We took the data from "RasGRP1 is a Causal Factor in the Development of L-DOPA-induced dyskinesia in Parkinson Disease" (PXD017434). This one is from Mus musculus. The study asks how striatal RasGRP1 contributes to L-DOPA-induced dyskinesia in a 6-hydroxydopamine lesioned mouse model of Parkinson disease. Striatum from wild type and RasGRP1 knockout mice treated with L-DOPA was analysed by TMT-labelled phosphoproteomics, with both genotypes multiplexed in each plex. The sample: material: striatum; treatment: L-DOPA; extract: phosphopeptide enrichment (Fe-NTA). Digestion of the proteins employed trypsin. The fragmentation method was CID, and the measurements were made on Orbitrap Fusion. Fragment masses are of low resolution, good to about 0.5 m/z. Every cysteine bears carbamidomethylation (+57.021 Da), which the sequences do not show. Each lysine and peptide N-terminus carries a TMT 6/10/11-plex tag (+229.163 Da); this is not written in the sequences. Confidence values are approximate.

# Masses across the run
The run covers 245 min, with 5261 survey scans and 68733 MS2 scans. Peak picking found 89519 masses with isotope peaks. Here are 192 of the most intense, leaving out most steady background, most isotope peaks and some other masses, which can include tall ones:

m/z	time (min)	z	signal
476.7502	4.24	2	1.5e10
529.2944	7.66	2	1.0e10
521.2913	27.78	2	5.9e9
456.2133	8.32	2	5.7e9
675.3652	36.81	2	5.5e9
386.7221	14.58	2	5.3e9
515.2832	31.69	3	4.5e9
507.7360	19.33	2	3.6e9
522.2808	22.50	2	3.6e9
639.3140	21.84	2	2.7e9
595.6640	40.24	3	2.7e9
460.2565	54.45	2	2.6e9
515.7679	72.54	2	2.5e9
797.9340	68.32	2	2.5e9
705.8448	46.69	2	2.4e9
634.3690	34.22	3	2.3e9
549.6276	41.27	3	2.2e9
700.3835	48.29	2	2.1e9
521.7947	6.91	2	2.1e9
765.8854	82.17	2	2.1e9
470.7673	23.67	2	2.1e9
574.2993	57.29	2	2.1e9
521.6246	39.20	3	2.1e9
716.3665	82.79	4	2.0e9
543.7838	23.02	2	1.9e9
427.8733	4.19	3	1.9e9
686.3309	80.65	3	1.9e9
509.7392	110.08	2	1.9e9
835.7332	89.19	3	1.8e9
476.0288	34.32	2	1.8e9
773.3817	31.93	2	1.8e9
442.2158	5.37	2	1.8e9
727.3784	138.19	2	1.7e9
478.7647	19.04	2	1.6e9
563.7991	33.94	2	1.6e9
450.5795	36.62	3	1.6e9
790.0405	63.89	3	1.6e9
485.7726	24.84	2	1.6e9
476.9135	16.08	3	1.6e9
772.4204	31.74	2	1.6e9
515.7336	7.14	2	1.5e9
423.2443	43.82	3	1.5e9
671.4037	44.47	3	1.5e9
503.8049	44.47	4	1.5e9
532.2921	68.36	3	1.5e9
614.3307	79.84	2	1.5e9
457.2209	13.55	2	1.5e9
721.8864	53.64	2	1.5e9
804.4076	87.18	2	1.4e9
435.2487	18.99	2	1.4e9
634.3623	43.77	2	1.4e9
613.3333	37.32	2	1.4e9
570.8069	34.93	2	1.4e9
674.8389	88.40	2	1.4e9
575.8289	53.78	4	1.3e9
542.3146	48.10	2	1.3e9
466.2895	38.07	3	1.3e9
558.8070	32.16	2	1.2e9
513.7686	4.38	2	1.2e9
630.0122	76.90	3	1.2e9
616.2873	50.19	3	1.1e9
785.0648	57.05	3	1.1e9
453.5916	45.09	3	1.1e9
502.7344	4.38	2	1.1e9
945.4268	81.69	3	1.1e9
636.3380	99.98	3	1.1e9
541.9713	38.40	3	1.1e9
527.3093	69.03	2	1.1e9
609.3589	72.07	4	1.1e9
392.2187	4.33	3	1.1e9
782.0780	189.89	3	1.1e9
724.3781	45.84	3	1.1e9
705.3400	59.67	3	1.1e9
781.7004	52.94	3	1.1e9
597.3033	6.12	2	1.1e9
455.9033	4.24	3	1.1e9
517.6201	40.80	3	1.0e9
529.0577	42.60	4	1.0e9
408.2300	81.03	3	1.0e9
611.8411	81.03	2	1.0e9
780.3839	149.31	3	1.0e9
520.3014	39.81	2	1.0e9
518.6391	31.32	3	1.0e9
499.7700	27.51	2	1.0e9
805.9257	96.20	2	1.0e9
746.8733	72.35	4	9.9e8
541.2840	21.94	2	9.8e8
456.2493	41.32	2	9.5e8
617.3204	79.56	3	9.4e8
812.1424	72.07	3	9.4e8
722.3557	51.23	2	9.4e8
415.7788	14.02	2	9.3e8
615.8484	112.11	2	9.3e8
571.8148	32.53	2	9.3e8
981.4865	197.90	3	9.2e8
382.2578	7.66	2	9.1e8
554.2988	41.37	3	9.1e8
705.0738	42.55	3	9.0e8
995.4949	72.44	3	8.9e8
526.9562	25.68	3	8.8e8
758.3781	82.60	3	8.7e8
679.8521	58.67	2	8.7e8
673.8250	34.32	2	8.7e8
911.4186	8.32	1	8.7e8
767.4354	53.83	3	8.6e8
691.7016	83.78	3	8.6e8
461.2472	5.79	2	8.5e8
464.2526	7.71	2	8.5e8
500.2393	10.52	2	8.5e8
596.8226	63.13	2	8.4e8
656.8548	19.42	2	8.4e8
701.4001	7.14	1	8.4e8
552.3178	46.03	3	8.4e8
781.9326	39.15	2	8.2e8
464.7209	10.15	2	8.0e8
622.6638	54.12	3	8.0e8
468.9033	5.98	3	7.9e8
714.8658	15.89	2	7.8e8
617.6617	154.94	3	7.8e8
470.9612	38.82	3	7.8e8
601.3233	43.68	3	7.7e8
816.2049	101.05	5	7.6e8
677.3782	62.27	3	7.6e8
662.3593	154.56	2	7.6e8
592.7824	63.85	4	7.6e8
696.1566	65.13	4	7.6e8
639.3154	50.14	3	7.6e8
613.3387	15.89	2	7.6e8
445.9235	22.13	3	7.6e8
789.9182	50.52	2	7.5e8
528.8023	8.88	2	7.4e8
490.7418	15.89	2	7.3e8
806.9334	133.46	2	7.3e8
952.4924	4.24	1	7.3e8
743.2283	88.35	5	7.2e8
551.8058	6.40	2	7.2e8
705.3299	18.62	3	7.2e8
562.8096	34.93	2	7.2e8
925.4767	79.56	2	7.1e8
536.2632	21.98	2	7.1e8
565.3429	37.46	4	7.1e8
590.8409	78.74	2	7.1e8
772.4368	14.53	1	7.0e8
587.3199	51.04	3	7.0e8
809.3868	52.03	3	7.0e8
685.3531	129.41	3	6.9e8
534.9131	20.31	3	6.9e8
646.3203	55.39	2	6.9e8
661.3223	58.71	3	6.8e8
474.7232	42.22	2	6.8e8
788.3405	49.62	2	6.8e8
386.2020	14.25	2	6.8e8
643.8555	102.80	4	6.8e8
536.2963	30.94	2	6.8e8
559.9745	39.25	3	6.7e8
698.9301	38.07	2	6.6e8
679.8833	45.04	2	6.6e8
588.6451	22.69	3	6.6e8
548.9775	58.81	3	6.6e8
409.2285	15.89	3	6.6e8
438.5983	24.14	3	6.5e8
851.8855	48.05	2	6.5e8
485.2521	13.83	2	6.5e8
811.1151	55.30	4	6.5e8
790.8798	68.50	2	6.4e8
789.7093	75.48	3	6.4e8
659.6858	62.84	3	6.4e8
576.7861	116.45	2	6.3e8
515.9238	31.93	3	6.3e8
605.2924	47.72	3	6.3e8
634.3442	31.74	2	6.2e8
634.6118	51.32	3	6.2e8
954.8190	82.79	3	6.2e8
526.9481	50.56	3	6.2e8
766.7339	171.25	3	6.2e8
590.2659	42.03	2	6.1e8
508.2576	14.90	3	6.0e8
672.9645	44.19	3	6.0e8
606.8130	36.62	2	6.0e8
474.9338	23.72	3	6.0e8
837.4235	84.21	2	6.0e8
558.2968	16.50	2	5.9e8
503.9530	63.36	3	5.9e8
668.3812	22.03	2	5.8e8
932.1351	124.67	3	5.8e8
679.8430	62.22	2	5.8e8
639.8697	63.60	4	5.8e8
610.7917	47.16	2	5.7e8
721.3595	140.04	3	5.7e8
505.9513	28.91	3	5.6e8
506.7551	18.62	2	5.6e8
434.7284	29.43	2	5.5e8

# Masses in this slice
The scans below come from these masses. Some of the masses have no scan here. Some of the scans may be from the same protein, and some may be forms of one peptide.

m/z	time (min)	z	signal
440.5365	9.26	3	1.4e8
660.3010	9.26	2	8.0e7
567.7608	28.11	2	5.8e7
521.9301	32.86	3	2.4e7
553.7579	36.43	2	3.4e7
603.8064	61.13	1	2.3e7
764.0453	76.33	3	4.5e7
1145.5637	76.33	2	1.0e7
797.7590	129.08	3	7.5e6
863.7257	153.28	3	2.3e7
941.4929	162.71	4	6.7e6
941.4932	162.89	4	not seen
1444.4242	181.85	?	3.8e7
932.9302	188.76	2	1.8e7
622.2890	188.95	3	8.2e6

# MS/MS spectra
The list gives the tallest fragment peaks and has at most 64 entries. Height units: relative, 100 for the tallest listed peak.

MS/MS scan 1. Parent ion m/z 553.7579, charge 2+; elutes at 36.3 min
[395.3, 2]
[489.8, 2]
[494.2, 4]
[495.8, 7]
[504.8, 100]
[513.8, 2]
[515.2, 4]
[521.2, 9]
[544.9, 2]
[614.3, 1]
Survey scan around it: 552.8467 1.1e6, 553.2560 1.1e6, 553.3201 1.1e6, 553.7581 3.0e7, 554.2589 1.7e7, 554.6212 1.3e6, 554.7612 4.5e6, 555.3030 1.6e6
Peak assignments:
y(3) 395.3
y(4) 494.2
b(3)-H3PO4 515.2
b(4)-H3PO4 614.3
precursor-H3PO4++ 504.8
precursor-H2O++ 544.9
Sequences that fit:
#1 ESS[Phospho]VGYR	55%
#2 ES[Phospho]SVGYR	35%
Too few site-determining ions to place the modification firmly.
From: Ras and Rab interactor 1 (Rin1, Q921Q7)

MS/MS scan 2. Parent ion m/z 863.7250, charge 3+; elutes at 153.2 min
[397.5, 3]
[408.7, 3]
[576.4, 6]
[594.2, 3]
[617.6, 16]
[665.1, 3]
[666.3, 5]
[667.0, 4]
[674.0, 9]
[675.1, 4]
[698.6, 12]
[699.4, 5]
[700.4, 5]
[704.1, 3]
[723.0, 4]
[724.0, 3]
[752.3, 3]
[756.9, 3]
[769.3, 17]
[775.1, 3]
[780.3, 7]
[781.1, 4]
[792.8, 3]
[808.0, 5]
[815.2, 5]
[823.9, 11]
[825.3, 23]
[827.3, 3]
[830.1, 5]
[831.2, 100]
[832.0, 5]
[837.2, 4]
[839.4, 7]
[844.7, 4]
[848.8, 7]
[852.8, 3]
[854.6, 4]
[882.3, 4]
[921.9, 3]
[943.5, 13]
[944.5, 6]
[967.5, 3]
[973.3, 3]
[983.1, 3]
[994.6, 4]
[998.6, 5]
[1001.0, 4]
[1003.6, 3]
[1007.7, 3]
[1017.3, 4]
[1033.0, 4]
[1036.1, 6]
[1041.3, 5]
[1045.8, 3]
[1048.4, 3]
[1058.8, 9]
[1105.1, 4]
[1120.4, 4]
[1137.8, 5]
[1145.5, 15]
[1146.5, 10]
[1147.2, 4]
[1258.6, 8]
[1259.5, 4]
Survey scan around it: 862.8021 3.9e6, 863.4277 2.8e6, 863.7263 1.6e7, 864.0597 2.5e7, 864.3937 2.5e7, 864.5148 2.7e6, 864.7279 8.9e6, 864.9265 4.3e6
Peak assignments:
y(6) 576.4
y(8) 780.3
y(9) 943.5
y(10) 1058.8
y(11) 1145.5
y(12) 1258.6
y(13)++ 698.6
b(4) 700.4
b(10)++ 723.0
b(12)++ 823.9
b(16)++ 1036.1
b(5)-H3PO4 769.3
b(7)-H3PO4 967.5
b(9)-H3PO4++ 617.6
b(10)-H3PO4++ 674.0
b(12)-H3PO4++ 775.1
precursor-H3PO4+++ 831.2
y(9) 13C 944.5
y(11) 13C 1146.5
y(12) 13C 1259.5
Sequences that fit:
#1 NDLQS[Phospho]PTEHISDYGFGGVMGR	85%
#2 NDLQSPT[Phospho]EHISDYGFGGVMGR	15%
Too few site-determining ions to place the modification firmly.
From: SLIT-ROBO Rho GTPase-activating protein 3 (Srgap3, Q812A2)

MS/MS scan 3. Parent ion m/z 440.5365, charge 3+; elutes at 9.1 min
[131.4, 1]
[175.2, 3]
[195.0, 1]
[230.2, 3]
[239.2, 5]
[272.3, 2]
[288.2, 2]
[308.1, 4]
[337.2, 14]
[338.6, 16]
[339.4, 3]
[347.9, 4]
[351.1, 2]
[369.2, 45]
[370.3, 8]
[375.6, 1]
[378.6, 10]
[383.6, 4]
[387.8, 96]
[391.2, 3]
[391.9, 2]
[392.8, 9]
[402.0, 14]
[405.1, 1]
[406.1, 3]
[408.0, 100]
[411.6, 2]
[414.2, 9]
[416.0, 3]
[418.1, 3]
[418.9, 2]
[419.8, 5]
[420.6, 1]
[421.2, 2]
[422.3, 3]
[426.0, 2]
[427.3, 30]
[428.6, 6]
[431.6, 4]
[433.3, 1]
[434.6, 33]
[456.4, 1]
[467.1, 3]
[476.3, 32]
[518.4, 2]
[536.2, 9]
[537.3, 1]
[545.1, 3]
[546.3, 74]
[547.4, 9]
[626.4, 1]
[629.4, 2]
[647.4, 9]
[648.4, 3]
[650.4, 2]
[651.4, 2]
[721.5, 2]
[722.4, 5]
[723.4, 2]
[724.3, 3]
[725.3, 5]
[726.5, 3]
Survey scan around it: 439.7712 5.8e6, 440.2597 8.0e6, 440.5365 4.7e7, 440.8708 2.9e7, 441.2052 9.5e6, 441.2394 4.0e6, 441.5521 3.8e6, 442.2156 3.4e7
Peak assignments:
y(1) 175.2
y(3) 369.2
y(4) 536.2
y(5)++ 337.2
y(6)++ 387.8
b(4) 546.3
b(5) 647.4
b(6)++ 392.8
b(7)++ 476.3
y(6)-H3PO4++ 338.6
y(6)-H2O++ 378.6
b(3)-NH3 414.2
b(7)-H3PO4++ 427.3
precursor-H3PO4+++ 408.0
precursor-H2O+++ 434.6
y(3) 13C 370.3
y(4) 13C 537.3
b(4) 13C 547.4
b(5) 13C 648.4
Sequences that fit:
#1 SGGDTHS[Phospho]PPR	99%
From: SLIT-ROBO Rho GTPase-activating protein 3 (Srgap3, Q812A2)

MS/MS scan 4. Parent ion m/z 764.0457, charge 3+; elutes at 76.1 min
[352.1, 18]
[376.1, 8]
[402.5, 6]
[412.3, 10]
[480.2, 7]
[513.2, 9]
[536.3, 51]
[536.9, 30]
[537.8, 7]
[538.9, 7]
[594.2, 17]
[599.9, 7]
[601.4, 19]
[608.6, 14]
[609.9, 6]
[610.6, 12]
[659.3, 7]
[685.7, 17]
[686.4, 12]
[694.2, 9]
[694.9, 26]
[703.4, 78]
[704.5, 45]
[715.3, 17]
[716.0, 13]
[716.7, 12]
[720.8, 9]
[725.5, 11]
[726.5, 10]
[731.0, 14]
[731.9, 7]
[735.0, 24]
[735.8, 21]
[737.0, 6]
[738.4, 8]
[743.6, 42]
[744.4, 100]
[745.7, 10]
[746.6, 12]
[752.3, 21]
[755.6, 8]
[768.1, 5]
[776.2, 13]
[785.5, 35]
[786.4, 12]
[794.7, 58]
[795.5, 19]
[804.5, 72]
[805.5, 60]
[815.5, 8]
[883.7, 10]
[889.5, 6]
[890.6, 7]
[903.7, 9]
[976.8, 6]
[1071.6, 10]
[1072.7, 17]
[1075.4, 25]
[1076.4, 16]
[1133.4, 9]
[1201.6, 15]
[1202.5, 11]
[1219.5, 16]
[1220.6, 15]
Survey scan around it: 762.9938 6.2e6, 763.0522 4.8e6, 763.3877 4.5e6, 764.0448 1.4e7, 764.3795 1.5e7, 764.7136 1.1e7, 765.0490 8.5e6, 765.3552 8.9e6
Peak assignments:
y(4) 703.4
y(5) 804.5
y(6) 903.7
y(8) 1071.6
y(8)++ 536.3
y(10)++ 608.6
b(6) 752.3
b(9) 1075.4
b(11) 1219.5
b(14)++ 743.6
b(15)++ 794.7
y(13)-H3PO4++ 720.8
b(11)-H2O++ 601.4
b(12)-H3PO4++ 609.9
b(14)-H2O++ 735.0
b(15)-H2O++ 785.5
y(12)++ or y(4)-NH3 686.4
y(4) 13C 704.5
b(9) 13C 1076.4
b(11) 13C 1220.6
Sequences that fit:
#1 SSSSSSS[Phospho]GVGSPAVTPTEK	40%
#2 SSS[Phospho]SSSSGVGSPAVTPTEK	10%
#3 SSSSSS[Phospho]SGVGSPAVTPTEK	10%
#4 SS[Phospho]SSSSSGVGSPAVTPTEK	10%
#5 something unlisted	30%
Too few site-determining ions to place the modification firmly.
From: SLIT-ROBO Rho GTPase-activating protein 3 (Srgap3, Q812A2), if the peptide is right

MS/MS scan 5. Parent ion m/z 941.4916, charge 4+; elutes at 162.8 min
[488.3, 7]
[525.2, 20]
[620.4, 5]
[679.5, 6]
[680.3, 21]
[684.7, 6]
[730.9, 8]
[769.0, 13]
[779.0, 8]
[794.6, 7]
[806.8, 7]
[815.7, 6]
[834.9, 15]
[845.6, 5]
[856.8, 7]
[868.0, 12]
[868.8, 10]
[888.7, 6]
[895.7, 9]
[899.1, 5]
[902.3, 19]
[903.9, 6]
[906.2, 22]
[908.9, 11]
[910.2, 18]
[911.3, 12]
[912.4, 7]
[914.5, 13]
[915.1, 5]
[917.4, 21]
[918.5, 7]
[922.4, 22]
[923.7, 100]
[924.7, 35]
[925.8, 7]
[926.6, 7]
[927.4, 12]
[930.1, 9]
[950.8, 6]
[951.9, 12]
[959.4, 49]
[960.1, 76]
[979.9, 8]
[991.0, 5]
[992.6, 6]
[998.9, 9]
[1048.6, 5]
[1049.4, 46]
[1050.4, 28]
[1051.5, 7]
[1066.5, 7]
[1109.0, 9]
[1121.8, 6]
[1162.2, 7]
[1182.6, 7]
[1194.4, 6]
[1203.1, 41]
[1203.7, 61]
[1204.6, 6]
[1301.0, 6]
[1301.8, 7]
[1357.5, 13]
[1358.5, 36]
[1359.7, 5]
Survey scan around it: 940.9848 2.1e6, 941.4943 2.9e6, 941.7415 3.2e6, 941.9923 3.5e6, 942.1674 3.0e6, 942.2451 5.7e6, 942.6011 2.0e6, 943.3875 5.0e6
Peak assignments:
y(10) 1049.4
y(10)++ 525.2
y(13) 1358.5
y(18)++ 923.7
b(21)++ 1203.1
b(23)++ 1301.0
y(18)-H2O++ 914.5
b(11)-H3PO4++ 684.7
b(17)-H2O++ 998.9
b(16)-H3PO4++ or b(15)++ 910.2
b(16)++ or b(17)-H3PO4++ 959.4
b(24)++ or b(25)-H3PO4++ 1357.5
y(10) 13C 1050.4
Sequences that fit:
#1 VRVSTETSS[Phospho]PLSPPAVPPPPVPVLPGTSSSQTER	40%
#2 VRVSTETSSPLS[Phospho]PPAVPPPPVPVLPGTSSSQTER	35%
#3 VRVSTETS[Phospho]SPLSPPAVPPPPVPVLPGTSSSQTER	10%
#4 something unlisted	15%
Too few site-determining ions to place the modification firmly.
From: Ras and Rab interactor 1 (Rin1, Q921Q7), if the peptide is right

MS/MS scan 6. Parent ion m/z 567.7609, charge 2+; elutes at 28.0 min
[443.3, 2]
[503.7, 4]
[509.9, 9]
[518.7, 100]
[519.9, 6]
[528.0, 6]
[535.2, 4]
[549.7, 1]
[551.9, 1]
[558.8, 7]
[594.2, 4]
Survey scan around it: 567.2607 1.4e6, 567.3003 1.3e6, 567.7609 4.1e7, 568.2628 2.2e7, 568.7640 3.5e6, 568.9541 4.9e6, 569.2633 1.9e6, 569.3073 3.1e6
Peak assignments:
y(5) 594.2
b(3)-H3PO4 443.3
precursor-H3PO4++ 518.7
precursor-H2O++ 558.8
Sequences that fit:
#1 GSS[Phospho]FQSGR	25%
#2 GS[Phospho]SFQSGR	20%
#3 something unlisted	55%
Too few site-determining ions to place the modification firmly.
From: Exocyst complex component 2 (Exoc2, Q9D4H1), if the peptide is right

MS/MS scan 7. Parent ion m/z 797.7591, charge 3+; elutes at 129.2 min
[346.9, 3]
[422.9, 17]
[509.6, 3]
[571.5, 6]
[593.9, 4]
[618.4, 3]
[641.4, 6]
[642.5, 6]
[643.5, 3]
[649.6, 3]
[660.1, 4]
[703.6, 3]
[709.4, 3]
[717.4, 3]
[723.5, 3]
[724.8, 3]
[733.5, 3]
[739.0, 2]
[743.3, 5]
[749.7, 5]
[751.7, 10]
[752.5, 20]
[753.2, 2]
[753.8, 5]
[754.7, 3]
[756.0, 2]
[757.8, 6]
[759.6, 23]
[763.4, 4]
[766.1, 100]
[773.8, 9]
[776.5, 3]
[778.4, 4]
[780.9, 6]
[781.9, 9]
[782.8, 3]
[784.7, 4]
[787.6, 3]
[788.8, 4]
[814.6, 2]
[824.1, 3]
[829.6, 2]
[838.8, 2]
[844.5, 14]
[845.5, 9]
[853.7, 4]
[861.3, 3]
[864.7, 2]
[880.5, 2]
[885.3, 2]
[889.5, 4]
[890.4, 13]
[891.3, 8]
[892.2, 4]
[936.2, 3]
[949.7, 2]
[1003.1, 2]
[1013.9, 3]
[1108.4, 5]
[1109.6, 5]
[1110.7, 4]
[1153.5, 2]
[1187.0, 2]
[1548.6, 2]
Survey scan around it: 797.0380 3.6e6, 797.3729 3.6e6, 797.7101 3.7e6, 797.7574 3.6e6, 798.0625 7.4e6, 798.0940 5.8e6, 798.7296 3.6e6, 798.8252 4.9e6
Peak assignments:
y(11)++ 642.5
b(9) 1108.4
b(17)++ 1003.1
b(14)-H3PO4++ 778.4
y(16)-H2O++ or y(16)-NH3++ 890.4
b(9) 13C 1109.6
Sequences that fit:
#1 NPPGPISSEPAS[Phospho]PLHTIVIR	40%
#2 NPPGPISSEPASPLHT[Phospho]IVIR	5%
#3 something unlisted	55%
Too few site-determining ions to place the modification firmly.
From: SLIT-ROBO Rho GTPase-activating protein 3 (Srgap3, Q812A2), if the peptide is right

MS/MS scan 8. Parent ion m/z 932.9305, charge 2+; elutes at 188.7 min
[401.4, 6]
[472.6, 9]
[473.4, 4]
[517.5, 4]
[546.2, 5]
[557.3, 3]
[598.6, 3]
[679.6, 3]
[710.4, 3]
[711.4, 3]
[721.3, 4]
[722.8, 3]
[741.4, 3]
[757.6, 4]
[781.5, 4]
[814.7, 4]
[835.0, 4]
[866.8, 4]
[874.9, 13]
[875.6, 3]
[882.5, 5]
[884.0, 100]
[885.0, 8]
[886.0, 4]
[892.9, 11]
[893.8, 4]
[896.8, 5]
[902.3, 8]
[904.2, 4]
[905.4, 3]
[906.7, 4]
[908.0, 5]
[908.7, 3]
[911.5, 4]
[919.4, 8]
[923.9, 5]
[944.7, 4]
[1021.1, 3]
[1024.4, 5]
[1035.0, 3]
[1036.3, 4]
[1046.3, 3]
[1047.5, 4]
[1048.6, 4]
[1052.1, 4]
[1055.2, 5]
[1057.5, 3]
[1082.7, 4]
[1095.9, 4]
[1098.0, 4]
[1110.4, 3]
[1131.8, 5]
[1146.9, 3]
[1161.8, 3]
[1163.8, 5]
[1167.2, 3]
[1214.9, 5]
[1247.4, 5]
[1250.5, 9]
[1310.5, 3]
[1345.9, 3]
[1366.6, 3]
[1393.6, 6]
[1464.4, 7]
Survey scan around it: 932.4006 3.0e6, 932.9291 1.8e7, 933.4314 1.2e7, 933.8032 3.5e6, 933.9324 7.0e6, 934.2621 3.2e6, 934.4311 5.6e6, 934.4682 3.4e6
Peak assignments:
y(3) 401.4
y(11) 1250.5
b(10) 1393.6
b(3)-H3PO4 517.5
b(6)-H2O 902.3
b(11)-H3PO4 1366.6
precursor-H3PO4++ 884.0
Sequences that fit:
#1 SMS[Phospho]SAFCSLLAPER	50%
#2 S[Phospho]MSSAFCSLLAPER	30%
#3 SMSS[Phospho]AFCSLLAPER	5%
Too few site-determining ions to place the modification firmly.
From: Ras and Rab interactor 1 (Rin1, Q921Q7)

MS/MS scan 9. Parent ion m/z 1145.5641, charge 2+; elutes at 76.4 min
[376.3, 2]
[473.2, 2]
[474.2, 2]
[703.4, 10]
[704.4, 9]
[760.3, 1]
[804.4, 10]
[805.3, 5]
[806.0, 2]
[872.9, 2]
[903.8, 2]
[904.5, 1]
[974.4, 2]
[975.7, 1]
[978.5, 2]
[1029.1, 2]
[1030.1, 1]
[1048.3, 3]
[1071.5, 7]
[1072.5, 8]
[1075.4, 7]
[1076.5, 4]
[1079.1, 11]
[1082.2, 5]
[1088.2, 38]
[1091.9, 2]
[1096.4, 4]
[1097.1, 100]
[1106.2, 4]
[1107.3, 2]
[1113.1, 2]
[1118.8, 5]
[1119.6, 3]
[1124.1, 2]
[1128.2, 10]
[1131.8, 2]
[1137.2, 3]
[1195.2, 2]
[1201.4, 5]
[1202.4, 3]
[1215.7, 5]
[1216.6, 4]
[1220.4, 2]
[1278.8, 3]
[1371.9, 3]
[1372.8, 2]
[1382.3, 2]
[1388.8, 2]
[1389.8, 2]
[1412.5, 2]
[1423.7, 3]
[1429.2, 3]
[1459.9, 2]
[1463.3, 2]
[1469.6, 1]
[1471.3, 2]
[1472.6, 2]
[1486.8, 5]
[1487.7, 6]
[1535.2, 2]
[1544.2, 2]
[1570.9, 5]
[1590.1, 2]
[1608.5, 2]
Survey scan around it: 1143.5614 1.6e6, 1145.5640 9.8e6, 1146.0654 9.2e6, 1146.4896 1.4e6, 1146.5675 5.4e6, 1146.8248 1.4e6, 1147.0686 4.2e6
Peak assignments:
y(4) 703.4
y(5) 804.4
y(8) 1071.5
y(10) 1215.7
y(12) 1371.9
b(9) 1075.4
b(3)-H3PO4 473.2
b(11)-H2O 1201.4
b(14)-H3PO4 1388.8
y(5) 13C 805.3
b(9) 13C 1076.5
b(11)-H2O 13C 1202.4
y(10) 13C 1216.6
y(12) 13C 1372.8
b(14)-H3PO4 13C 1389.8
Sequences that fit:
#1 S[Phospho]SSSSSSGVGSPAVTPTEK	15%
#2 SSSSS[Phospho]SSGVGSPAVTPTEK	15%
#3 SSSSSSS[Phospho]GVGSPAVTPTEK	10%
#4 SSS[Phospho]SSSSGVGSPAVTPTEK	10%
#5 something unlisted	50%
Too few site-determining ions to place the modification firmly.
From: SLIT-ROBO Rho GTPase-activating protein 3 (Srgap3, Q812A2), if the peptide is right

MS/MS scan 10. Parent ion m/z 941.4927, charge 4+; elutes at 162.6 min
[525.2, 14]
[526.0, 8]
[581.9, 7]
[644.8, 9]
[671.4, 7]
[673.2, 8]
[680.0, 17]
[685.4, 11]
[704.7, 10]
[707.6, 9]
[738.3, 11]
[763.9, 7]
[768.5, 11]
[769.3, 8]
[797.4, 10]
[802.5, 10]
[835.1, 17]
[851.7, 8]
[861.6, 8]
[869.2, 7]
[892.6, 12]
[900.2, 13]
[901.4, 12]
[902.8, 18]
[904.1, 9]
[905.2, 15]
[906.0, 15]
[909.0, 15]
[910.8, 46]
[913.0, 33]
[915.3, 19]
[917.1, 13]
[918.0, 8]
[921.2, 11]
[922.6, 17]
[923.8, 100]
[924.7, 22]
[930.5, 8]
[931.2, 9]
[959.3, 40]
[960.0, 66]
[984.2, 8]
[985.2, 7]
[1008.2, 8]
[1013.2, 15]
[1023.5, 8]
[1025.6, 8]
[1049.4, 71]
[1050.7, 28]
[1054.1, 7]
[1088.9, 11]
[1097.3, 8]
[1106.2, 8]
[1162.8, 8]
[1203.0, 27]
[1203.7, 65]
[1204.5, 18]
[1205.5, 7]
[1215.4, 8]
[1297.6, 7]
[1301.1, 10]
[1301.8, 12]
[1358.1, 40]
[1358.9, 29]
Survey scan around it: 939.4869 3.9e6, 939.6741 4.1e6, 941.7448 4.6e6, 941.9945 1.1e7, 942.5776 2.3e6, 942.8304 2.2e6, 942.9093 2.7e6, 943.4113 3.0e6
Peak assignments:
y(6) 707.6
y(10) 1049.4
y(10)++ 525.2
y(11) 1162.8
y(11)++ 581.9
y(13)++ 680.0
y(18)++ 923.8
b(4) 671.4
b(17)++ 1008.2
b(23)++ 1301.1
b(24)++ 1358.1
b(16)-H3PO4++ 910.8
b(17)-H3PO4++ or b(16)++ 959.3
b(22)-H3PO4++ or b(21)++ 1203.0
precursor-H3PO4++++ 917.1
Sequences that fit:
#1 VRVSTETSSPLS[Phospho]PPAVPPPPVPVLPGTSSSQTER	25%
#2 VRVSTETSS[Phospho]PLSPPAVPPPPVPVLPGTSSSQTER	25%
#3 VRVSTETS[Phospho]SPLSPPAVPPPPVPVLPGTSSSQTER	5%
#4 something unlisted	45%
Too few site-determining ions to place the modification firmly.
From: Ras and Rab interactor 1 (Rin1, Q921Q7), if the peptide is right

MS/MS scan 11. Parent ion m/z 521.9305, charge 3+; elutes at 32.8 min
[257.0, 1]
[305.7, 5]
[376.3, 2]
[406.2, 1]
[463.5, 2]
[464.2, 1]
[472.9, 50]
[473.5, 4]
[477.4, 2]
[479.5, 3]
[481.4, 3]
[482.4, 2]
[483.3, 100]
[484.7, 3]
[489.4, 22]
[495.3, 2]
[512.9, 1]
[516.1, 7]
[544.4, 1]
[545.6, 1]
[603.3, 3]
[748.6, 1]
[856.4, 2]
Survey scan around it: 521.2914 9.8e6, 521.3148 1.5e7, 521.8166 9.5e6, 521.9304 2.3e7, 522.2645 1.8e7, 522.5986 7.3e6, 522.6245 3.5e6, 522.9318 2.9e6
Peak assignments:
y(3)++ 305.7
y(6)++ 481.4
b(4) 603.3
b(7)-H3PO4 856.4
precursor-H3PO4+++ 489.4
precursor-H2O+++ 516.1
Sequences that fit:
#1 AAACPSS[Phospho]PHK	70%
#2 AAACPS[Phospho]SPHK	20%
Too few site-determining ions to place the modification firmly.
From: SLIT-ROBO Rho GTPase-activating protein 3 (Srgap3, Q812A2)

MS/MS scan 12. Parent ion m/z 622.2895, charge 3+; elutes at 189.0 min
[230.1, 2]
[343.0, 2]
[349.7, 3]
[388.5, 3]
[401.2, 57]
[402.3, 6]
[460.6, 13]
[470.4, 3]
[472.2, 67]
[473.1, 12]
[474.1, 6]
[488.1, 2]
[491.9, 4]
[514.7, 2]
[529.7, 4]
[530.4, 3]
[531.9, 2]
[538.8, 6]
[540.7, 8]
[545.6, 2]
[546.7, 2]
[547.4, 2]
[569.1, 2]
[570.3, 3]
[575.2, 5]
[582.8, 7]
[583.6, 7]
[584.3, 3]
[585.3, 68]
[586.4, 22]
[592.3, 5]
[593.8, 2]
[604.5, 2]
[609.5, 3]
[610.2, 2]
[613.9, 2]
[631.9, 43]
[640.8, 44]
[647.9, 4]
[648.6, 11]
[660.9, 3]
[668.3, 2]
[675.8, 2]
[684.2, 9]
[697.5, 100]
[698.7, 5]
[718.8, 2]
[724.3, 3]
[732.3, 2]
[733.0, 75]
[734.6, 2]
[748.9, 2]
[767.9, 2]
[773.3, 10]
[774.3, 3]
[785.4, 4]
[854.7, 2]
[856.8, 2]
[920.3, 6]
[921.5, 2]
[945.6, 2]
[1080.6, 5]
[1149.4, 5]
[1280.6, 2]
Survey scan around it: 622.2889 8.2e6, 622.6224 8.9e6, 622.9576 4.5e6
Peak assignments:
y(3) 401.2
y(4) 472.2
y(5) 585.3
y(6)++ 349.7
y(7) 785.4
y(9)++ 546.7
b(5) 773.3
b(6) 920.3
b(6)++ 460.6
b(7)++ 540.7
b(8)++ 584.3
b(9) 1280.6
b(9)++ 640.8
b(10)++ 697.5
b(11)++ 733.0
b(4)-H2O 684.2
b(7)-H3PO4++ 491.9
b(8)-H2O 1149.4
b(8)-H2O++ 575.2
b(9)-H2O++ 631.9
b(10)-H3PO4++ 648.6
y(3) 13C 402.3
y(5) 13C 586.4
b(5) 13C 774.3
Sequences that fit:
#1 SMS[Phospho]SAFCSLLAPER	50%
#2 SMSS[Phospho]AFCSLLAPER	35%
#3 S[Phospho]MSSAFCSLLAPER	15%
Too few site-determining ions to place the modification firmly.
From: Ras and Rab interactor 1 (Rin1, Q921Q7)

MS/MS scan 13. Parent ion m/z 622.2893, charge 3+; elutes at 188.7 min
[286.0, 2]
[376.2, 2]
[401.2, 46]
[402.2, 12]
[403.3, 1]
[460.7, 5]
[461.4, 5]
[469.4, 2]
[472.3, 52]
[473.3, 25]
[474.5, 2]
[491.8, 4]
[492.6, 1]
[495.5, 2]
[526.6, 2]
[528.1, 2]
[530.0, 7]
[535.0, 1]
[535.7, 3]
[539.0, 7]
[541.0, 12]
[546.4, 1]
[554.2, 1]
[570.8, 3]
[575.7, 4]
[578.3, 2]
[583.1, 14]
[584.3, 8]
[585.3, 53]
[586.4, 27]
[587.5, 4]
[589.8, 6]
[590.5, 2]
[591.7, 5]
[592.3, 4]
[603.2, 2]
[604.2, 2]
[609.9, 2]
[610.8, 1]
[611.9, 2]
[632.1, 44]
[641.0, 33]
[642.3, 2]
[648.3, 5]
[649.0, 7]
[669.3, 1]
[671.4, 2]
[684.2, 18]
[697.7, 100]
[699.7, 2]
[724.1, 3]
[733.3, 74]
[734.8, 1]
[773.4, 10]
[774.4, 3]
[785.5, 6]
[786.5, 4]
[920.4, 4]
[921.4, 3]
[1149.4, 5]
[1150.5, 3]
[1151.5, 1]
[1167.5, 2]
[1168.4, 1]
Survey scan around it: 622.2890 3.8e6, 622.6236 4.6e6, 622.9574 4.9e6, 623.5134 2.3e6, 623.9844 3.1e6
Peak assignments:
y(3) 401.2
y(4) 472.3
y(5) 585.3
y(7) 785.5
b(5) 773.4
b(6) 920.4
b(7)++ 541.0
b(8)++ 584.3
b(9)++ 641.0
b(10)++ 697.7
b(11)++ 733.3
b(7)-H3PO4++ 491.8
b(8)-H2O 1149.4
b(9)-H3PO4++ 591.7
b(9)-H2O++ 632.1
b(10)-H3PO4++ 648.3
b(4)-H2O or b(11)-H3PO4++ 684.2
y(3) 13C 402.2
y(5) 13C 586.4
b(5) 13C 774.4
y(7) 13C 786.5
b(8)-H2O 13C 1150.5
Sequences that fit:
#1 S[Phospho]MSSAFCSLLAPER	45%
#2 SMS[Phospho]SAFCSLLAPER	25%
#3 SMSS[Phospho]AFCSLLAPER	25%
Too few site-determining ions to place the modification firmly.
From: Ras and Rab interactor 1 (Rin1, Q921Q7)

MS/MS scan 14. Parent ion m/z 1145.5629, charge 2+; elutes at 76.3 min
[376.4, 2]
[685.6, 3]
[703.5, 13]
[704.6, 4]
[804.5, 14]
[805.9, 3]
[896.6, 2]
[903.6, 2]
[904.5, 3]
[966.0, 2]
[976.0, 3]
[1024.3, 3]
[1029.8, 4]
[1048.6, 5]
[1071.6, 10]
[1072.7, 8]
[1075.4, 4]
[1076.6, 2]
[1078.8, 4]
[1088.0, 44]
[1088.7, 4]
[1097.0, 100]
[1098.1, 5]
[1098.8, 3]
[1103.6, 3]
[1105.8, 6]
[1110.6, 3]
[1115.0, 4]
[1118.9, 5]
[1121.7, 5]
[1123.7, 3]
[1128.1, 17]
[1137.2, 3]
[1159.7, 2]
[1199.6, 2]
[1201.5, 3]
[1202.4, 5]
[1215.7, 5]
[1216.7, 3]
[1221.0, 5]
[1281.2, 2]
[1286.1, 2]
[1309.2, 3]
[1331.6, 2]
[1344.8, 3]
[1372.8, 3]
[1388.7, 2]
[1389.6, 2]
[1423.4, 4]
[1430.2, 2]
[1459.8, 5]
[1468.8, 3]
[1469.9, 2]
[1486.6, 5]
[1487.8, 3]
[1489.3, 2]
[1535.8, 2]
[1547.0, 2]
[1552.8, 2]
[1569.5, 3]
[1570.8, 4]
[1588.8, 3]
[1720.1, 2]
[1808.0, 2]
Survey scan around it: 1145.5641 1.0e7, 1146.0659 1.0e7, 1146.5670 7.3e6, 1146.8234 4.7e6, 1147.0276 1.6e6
Peak assignments:
y(1) 376.4
y(4) 703.5
y(5) 804.5
y(6) 903.6
y(8) 1071.6
y(10) 1215.7
y(16) 1720.1
b(9) 1075.4
b(14) 1486.6
b(11)-H2O 1201.5
b(14)-H3PO4 1388.7
b(14)-H2O 1468.8
precursor-H3PO4++ 1097.0
y(4) 13C 704.6
y(8) 13C 1072.7
y(10) 13C 1216.7
b(14)-H3PO4 13C 1389.6
b(14)-H2O 13C 1469.9
Sequences that fit:
#1 S[Phospho]SSSSSSGVGSPAVTPTEK	20%
#2 SSS[Phospho]SSSSGVGSPAVTPTEK	10%
#3 SSSSSS[Phospho]SGVGSPAVTPTEK	10%
#4 SSSSS[Phospho]SSGVGSPAVTPTEK	10%
#5 something unlisted	50%
Too few site-determining ions to place the modification firmly.
From: SLIT-ROBO Rho GTPase-activating protein 3 (Srgap3, Q812A2), if the peptide is right

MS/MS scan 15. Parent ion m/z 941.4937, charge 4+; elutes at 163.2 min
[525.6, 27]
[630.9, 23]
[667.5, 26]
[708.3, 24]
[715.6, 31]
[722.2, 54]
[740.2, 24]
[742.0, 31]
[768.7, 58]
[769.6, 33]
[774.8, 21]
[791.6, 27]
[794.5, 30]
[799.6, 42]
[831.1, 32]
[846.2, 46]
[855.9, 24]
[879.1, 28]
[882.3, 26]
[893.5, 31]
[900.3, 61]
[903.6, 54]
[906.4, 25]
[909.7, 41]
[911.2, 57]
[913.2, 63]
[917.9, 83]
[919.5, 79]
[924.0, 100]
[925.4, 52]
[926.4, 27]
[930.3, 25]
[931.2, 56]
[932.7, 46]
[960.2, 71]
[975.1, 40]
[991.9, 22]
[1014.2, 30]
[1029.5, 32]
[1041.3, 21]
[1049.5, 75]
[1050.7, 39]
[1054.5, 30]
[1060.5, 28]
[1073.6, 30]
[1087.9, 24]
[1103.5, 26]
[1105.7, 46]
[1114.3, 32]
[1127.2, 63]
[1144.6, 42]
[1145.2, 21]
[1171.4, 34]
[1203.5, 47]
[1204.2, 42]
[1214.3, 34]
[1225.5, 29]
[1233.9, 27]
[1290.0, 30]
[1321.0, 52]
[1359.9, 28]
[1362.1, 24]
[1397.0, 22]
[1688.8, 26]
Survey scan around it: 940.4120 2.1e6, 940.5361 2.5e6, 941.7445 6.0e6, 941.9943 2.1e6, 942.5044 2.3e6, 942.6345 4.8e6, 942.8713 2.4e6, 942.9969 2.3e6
Peak assignments:
y(7) 794.5
y(10) 1049.5
y(10)++ 525.6
y(18)++ 924.0
b(21)++ 1203.5
Sequences that fit:
#1 VRVSTETSSPLS[Phospho]PPAVPPPPVPVLPGTSSSQTER	25%
#2 VRVSTETSS[Phospho]PLSPPAVPPPPVPVLPGTSSSQTER	20%
#3 something unlisted	55%
Too few site-determining ions to place the modification firmly.
From: Ras and Rab interactor 1 (Rin1, Q921Q7), if the peptide is right

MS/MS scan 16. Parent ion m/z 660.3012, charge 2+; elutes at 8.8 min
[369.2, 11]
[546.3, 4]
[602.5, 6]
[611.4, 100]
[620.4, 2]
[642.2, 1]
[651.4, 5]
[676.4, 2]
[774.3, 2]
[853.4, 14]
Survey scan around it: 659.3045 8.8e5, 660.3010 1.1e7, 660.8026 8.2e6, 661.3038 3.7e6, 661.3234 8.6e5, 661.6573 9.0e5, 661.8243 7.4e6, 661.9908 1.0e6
Peak assignments:
y(3) 369.2
b(4) 546.3
y(6)-H3PO4 676.4
b(7)-H3PO4 853.4
precursor-H3PO4++ 611.4
precursor-H2O++ 651.4
Sequences that fit:
#1 SGGDTHS[Phospho]PPR	55%
#2 SGGDT[Phospho]HSPPR	5%
#3 something unlisted	40%
Too few site-determining ions to place the modification firmly.
From: SLIT-ROBO Rho GTPase-activating protein 3 (Srgap3, Q812A2), if the peptide is right

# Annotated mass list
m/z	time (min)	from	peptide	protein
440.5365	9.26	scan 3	SGGDTHS[Phospho]PPR	Srgap3
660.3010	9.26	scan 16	SGGDTHS[Phospho]PPR (uncertain)	Srgap3, if the peptide is right
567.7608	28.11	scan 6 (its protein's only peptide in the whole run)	GSS[Phospho]FQSGR (only a guess)	Exoc2, if the peptide is right (rests on one peptide)
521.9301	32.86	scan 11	AAACPSS[Phospho]PHK (site uncertain)	Srgap3
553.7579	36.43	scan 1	ESS[Phospho]VGYR (site uncertain)	Rin1
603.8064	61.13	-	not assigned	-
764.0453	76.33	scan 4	SSSSSSS[Phospho]GVGSPAVTPTEK (only a guess)	Srgap3, if the peptide is right
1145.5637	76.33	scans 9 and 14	S[Phospho]SSSSSSGVGSPAVTPTEK (only a guess)	Srgap3, if the peptide is right
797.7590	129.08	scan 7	NPPGPISSEPAS[Phospho]PLHTIVIR (only a guess)	Srgap3, if the peptide is right
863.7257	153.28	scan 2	NDLQS[Phospho]PTEHISDYGFGGVMGR (site uncertain)	Srgap3
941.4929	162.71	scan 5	VRVSTETSS[Phospho]PLSPPAVPPPPVPVLPGTSSSQTER (only a guess)	Rin1, if the peptide is right
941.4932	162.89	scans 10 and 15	VRVSTETSSPLS[Phospho]PPAVPPPPVPVLPGTSSSQTER (only a guess)	Rin1, if the peptide is right
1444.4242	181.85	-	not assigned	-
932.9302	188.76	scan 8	SMS[Phospho]SAFCSLLAPER (site uncertain)	Rin1
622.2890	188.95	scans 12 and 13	SMS[Phospho]SAFCSLLAPER (site uncertain)	Rin1

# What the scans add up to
- Scans 1, 8, 12 and 13: 2 peptides of Ras and Rab interactor 1 (Rin1, Q921Q7). These scans cover residues 278-284 and 338-351 of its 763 residues. Scans 5, 10 and 15 may belong here too.
- Scans 2, 3 and 11: 3 peptides of SLIT-ROBO Rho GTPase-activating protein 3 (Srgap3, Q812A2). These scans cover residues 833-853, 868-877 and 889-898 of its 1099 residues. Scans 4, 7, 9, 14 and 16 may belong here too.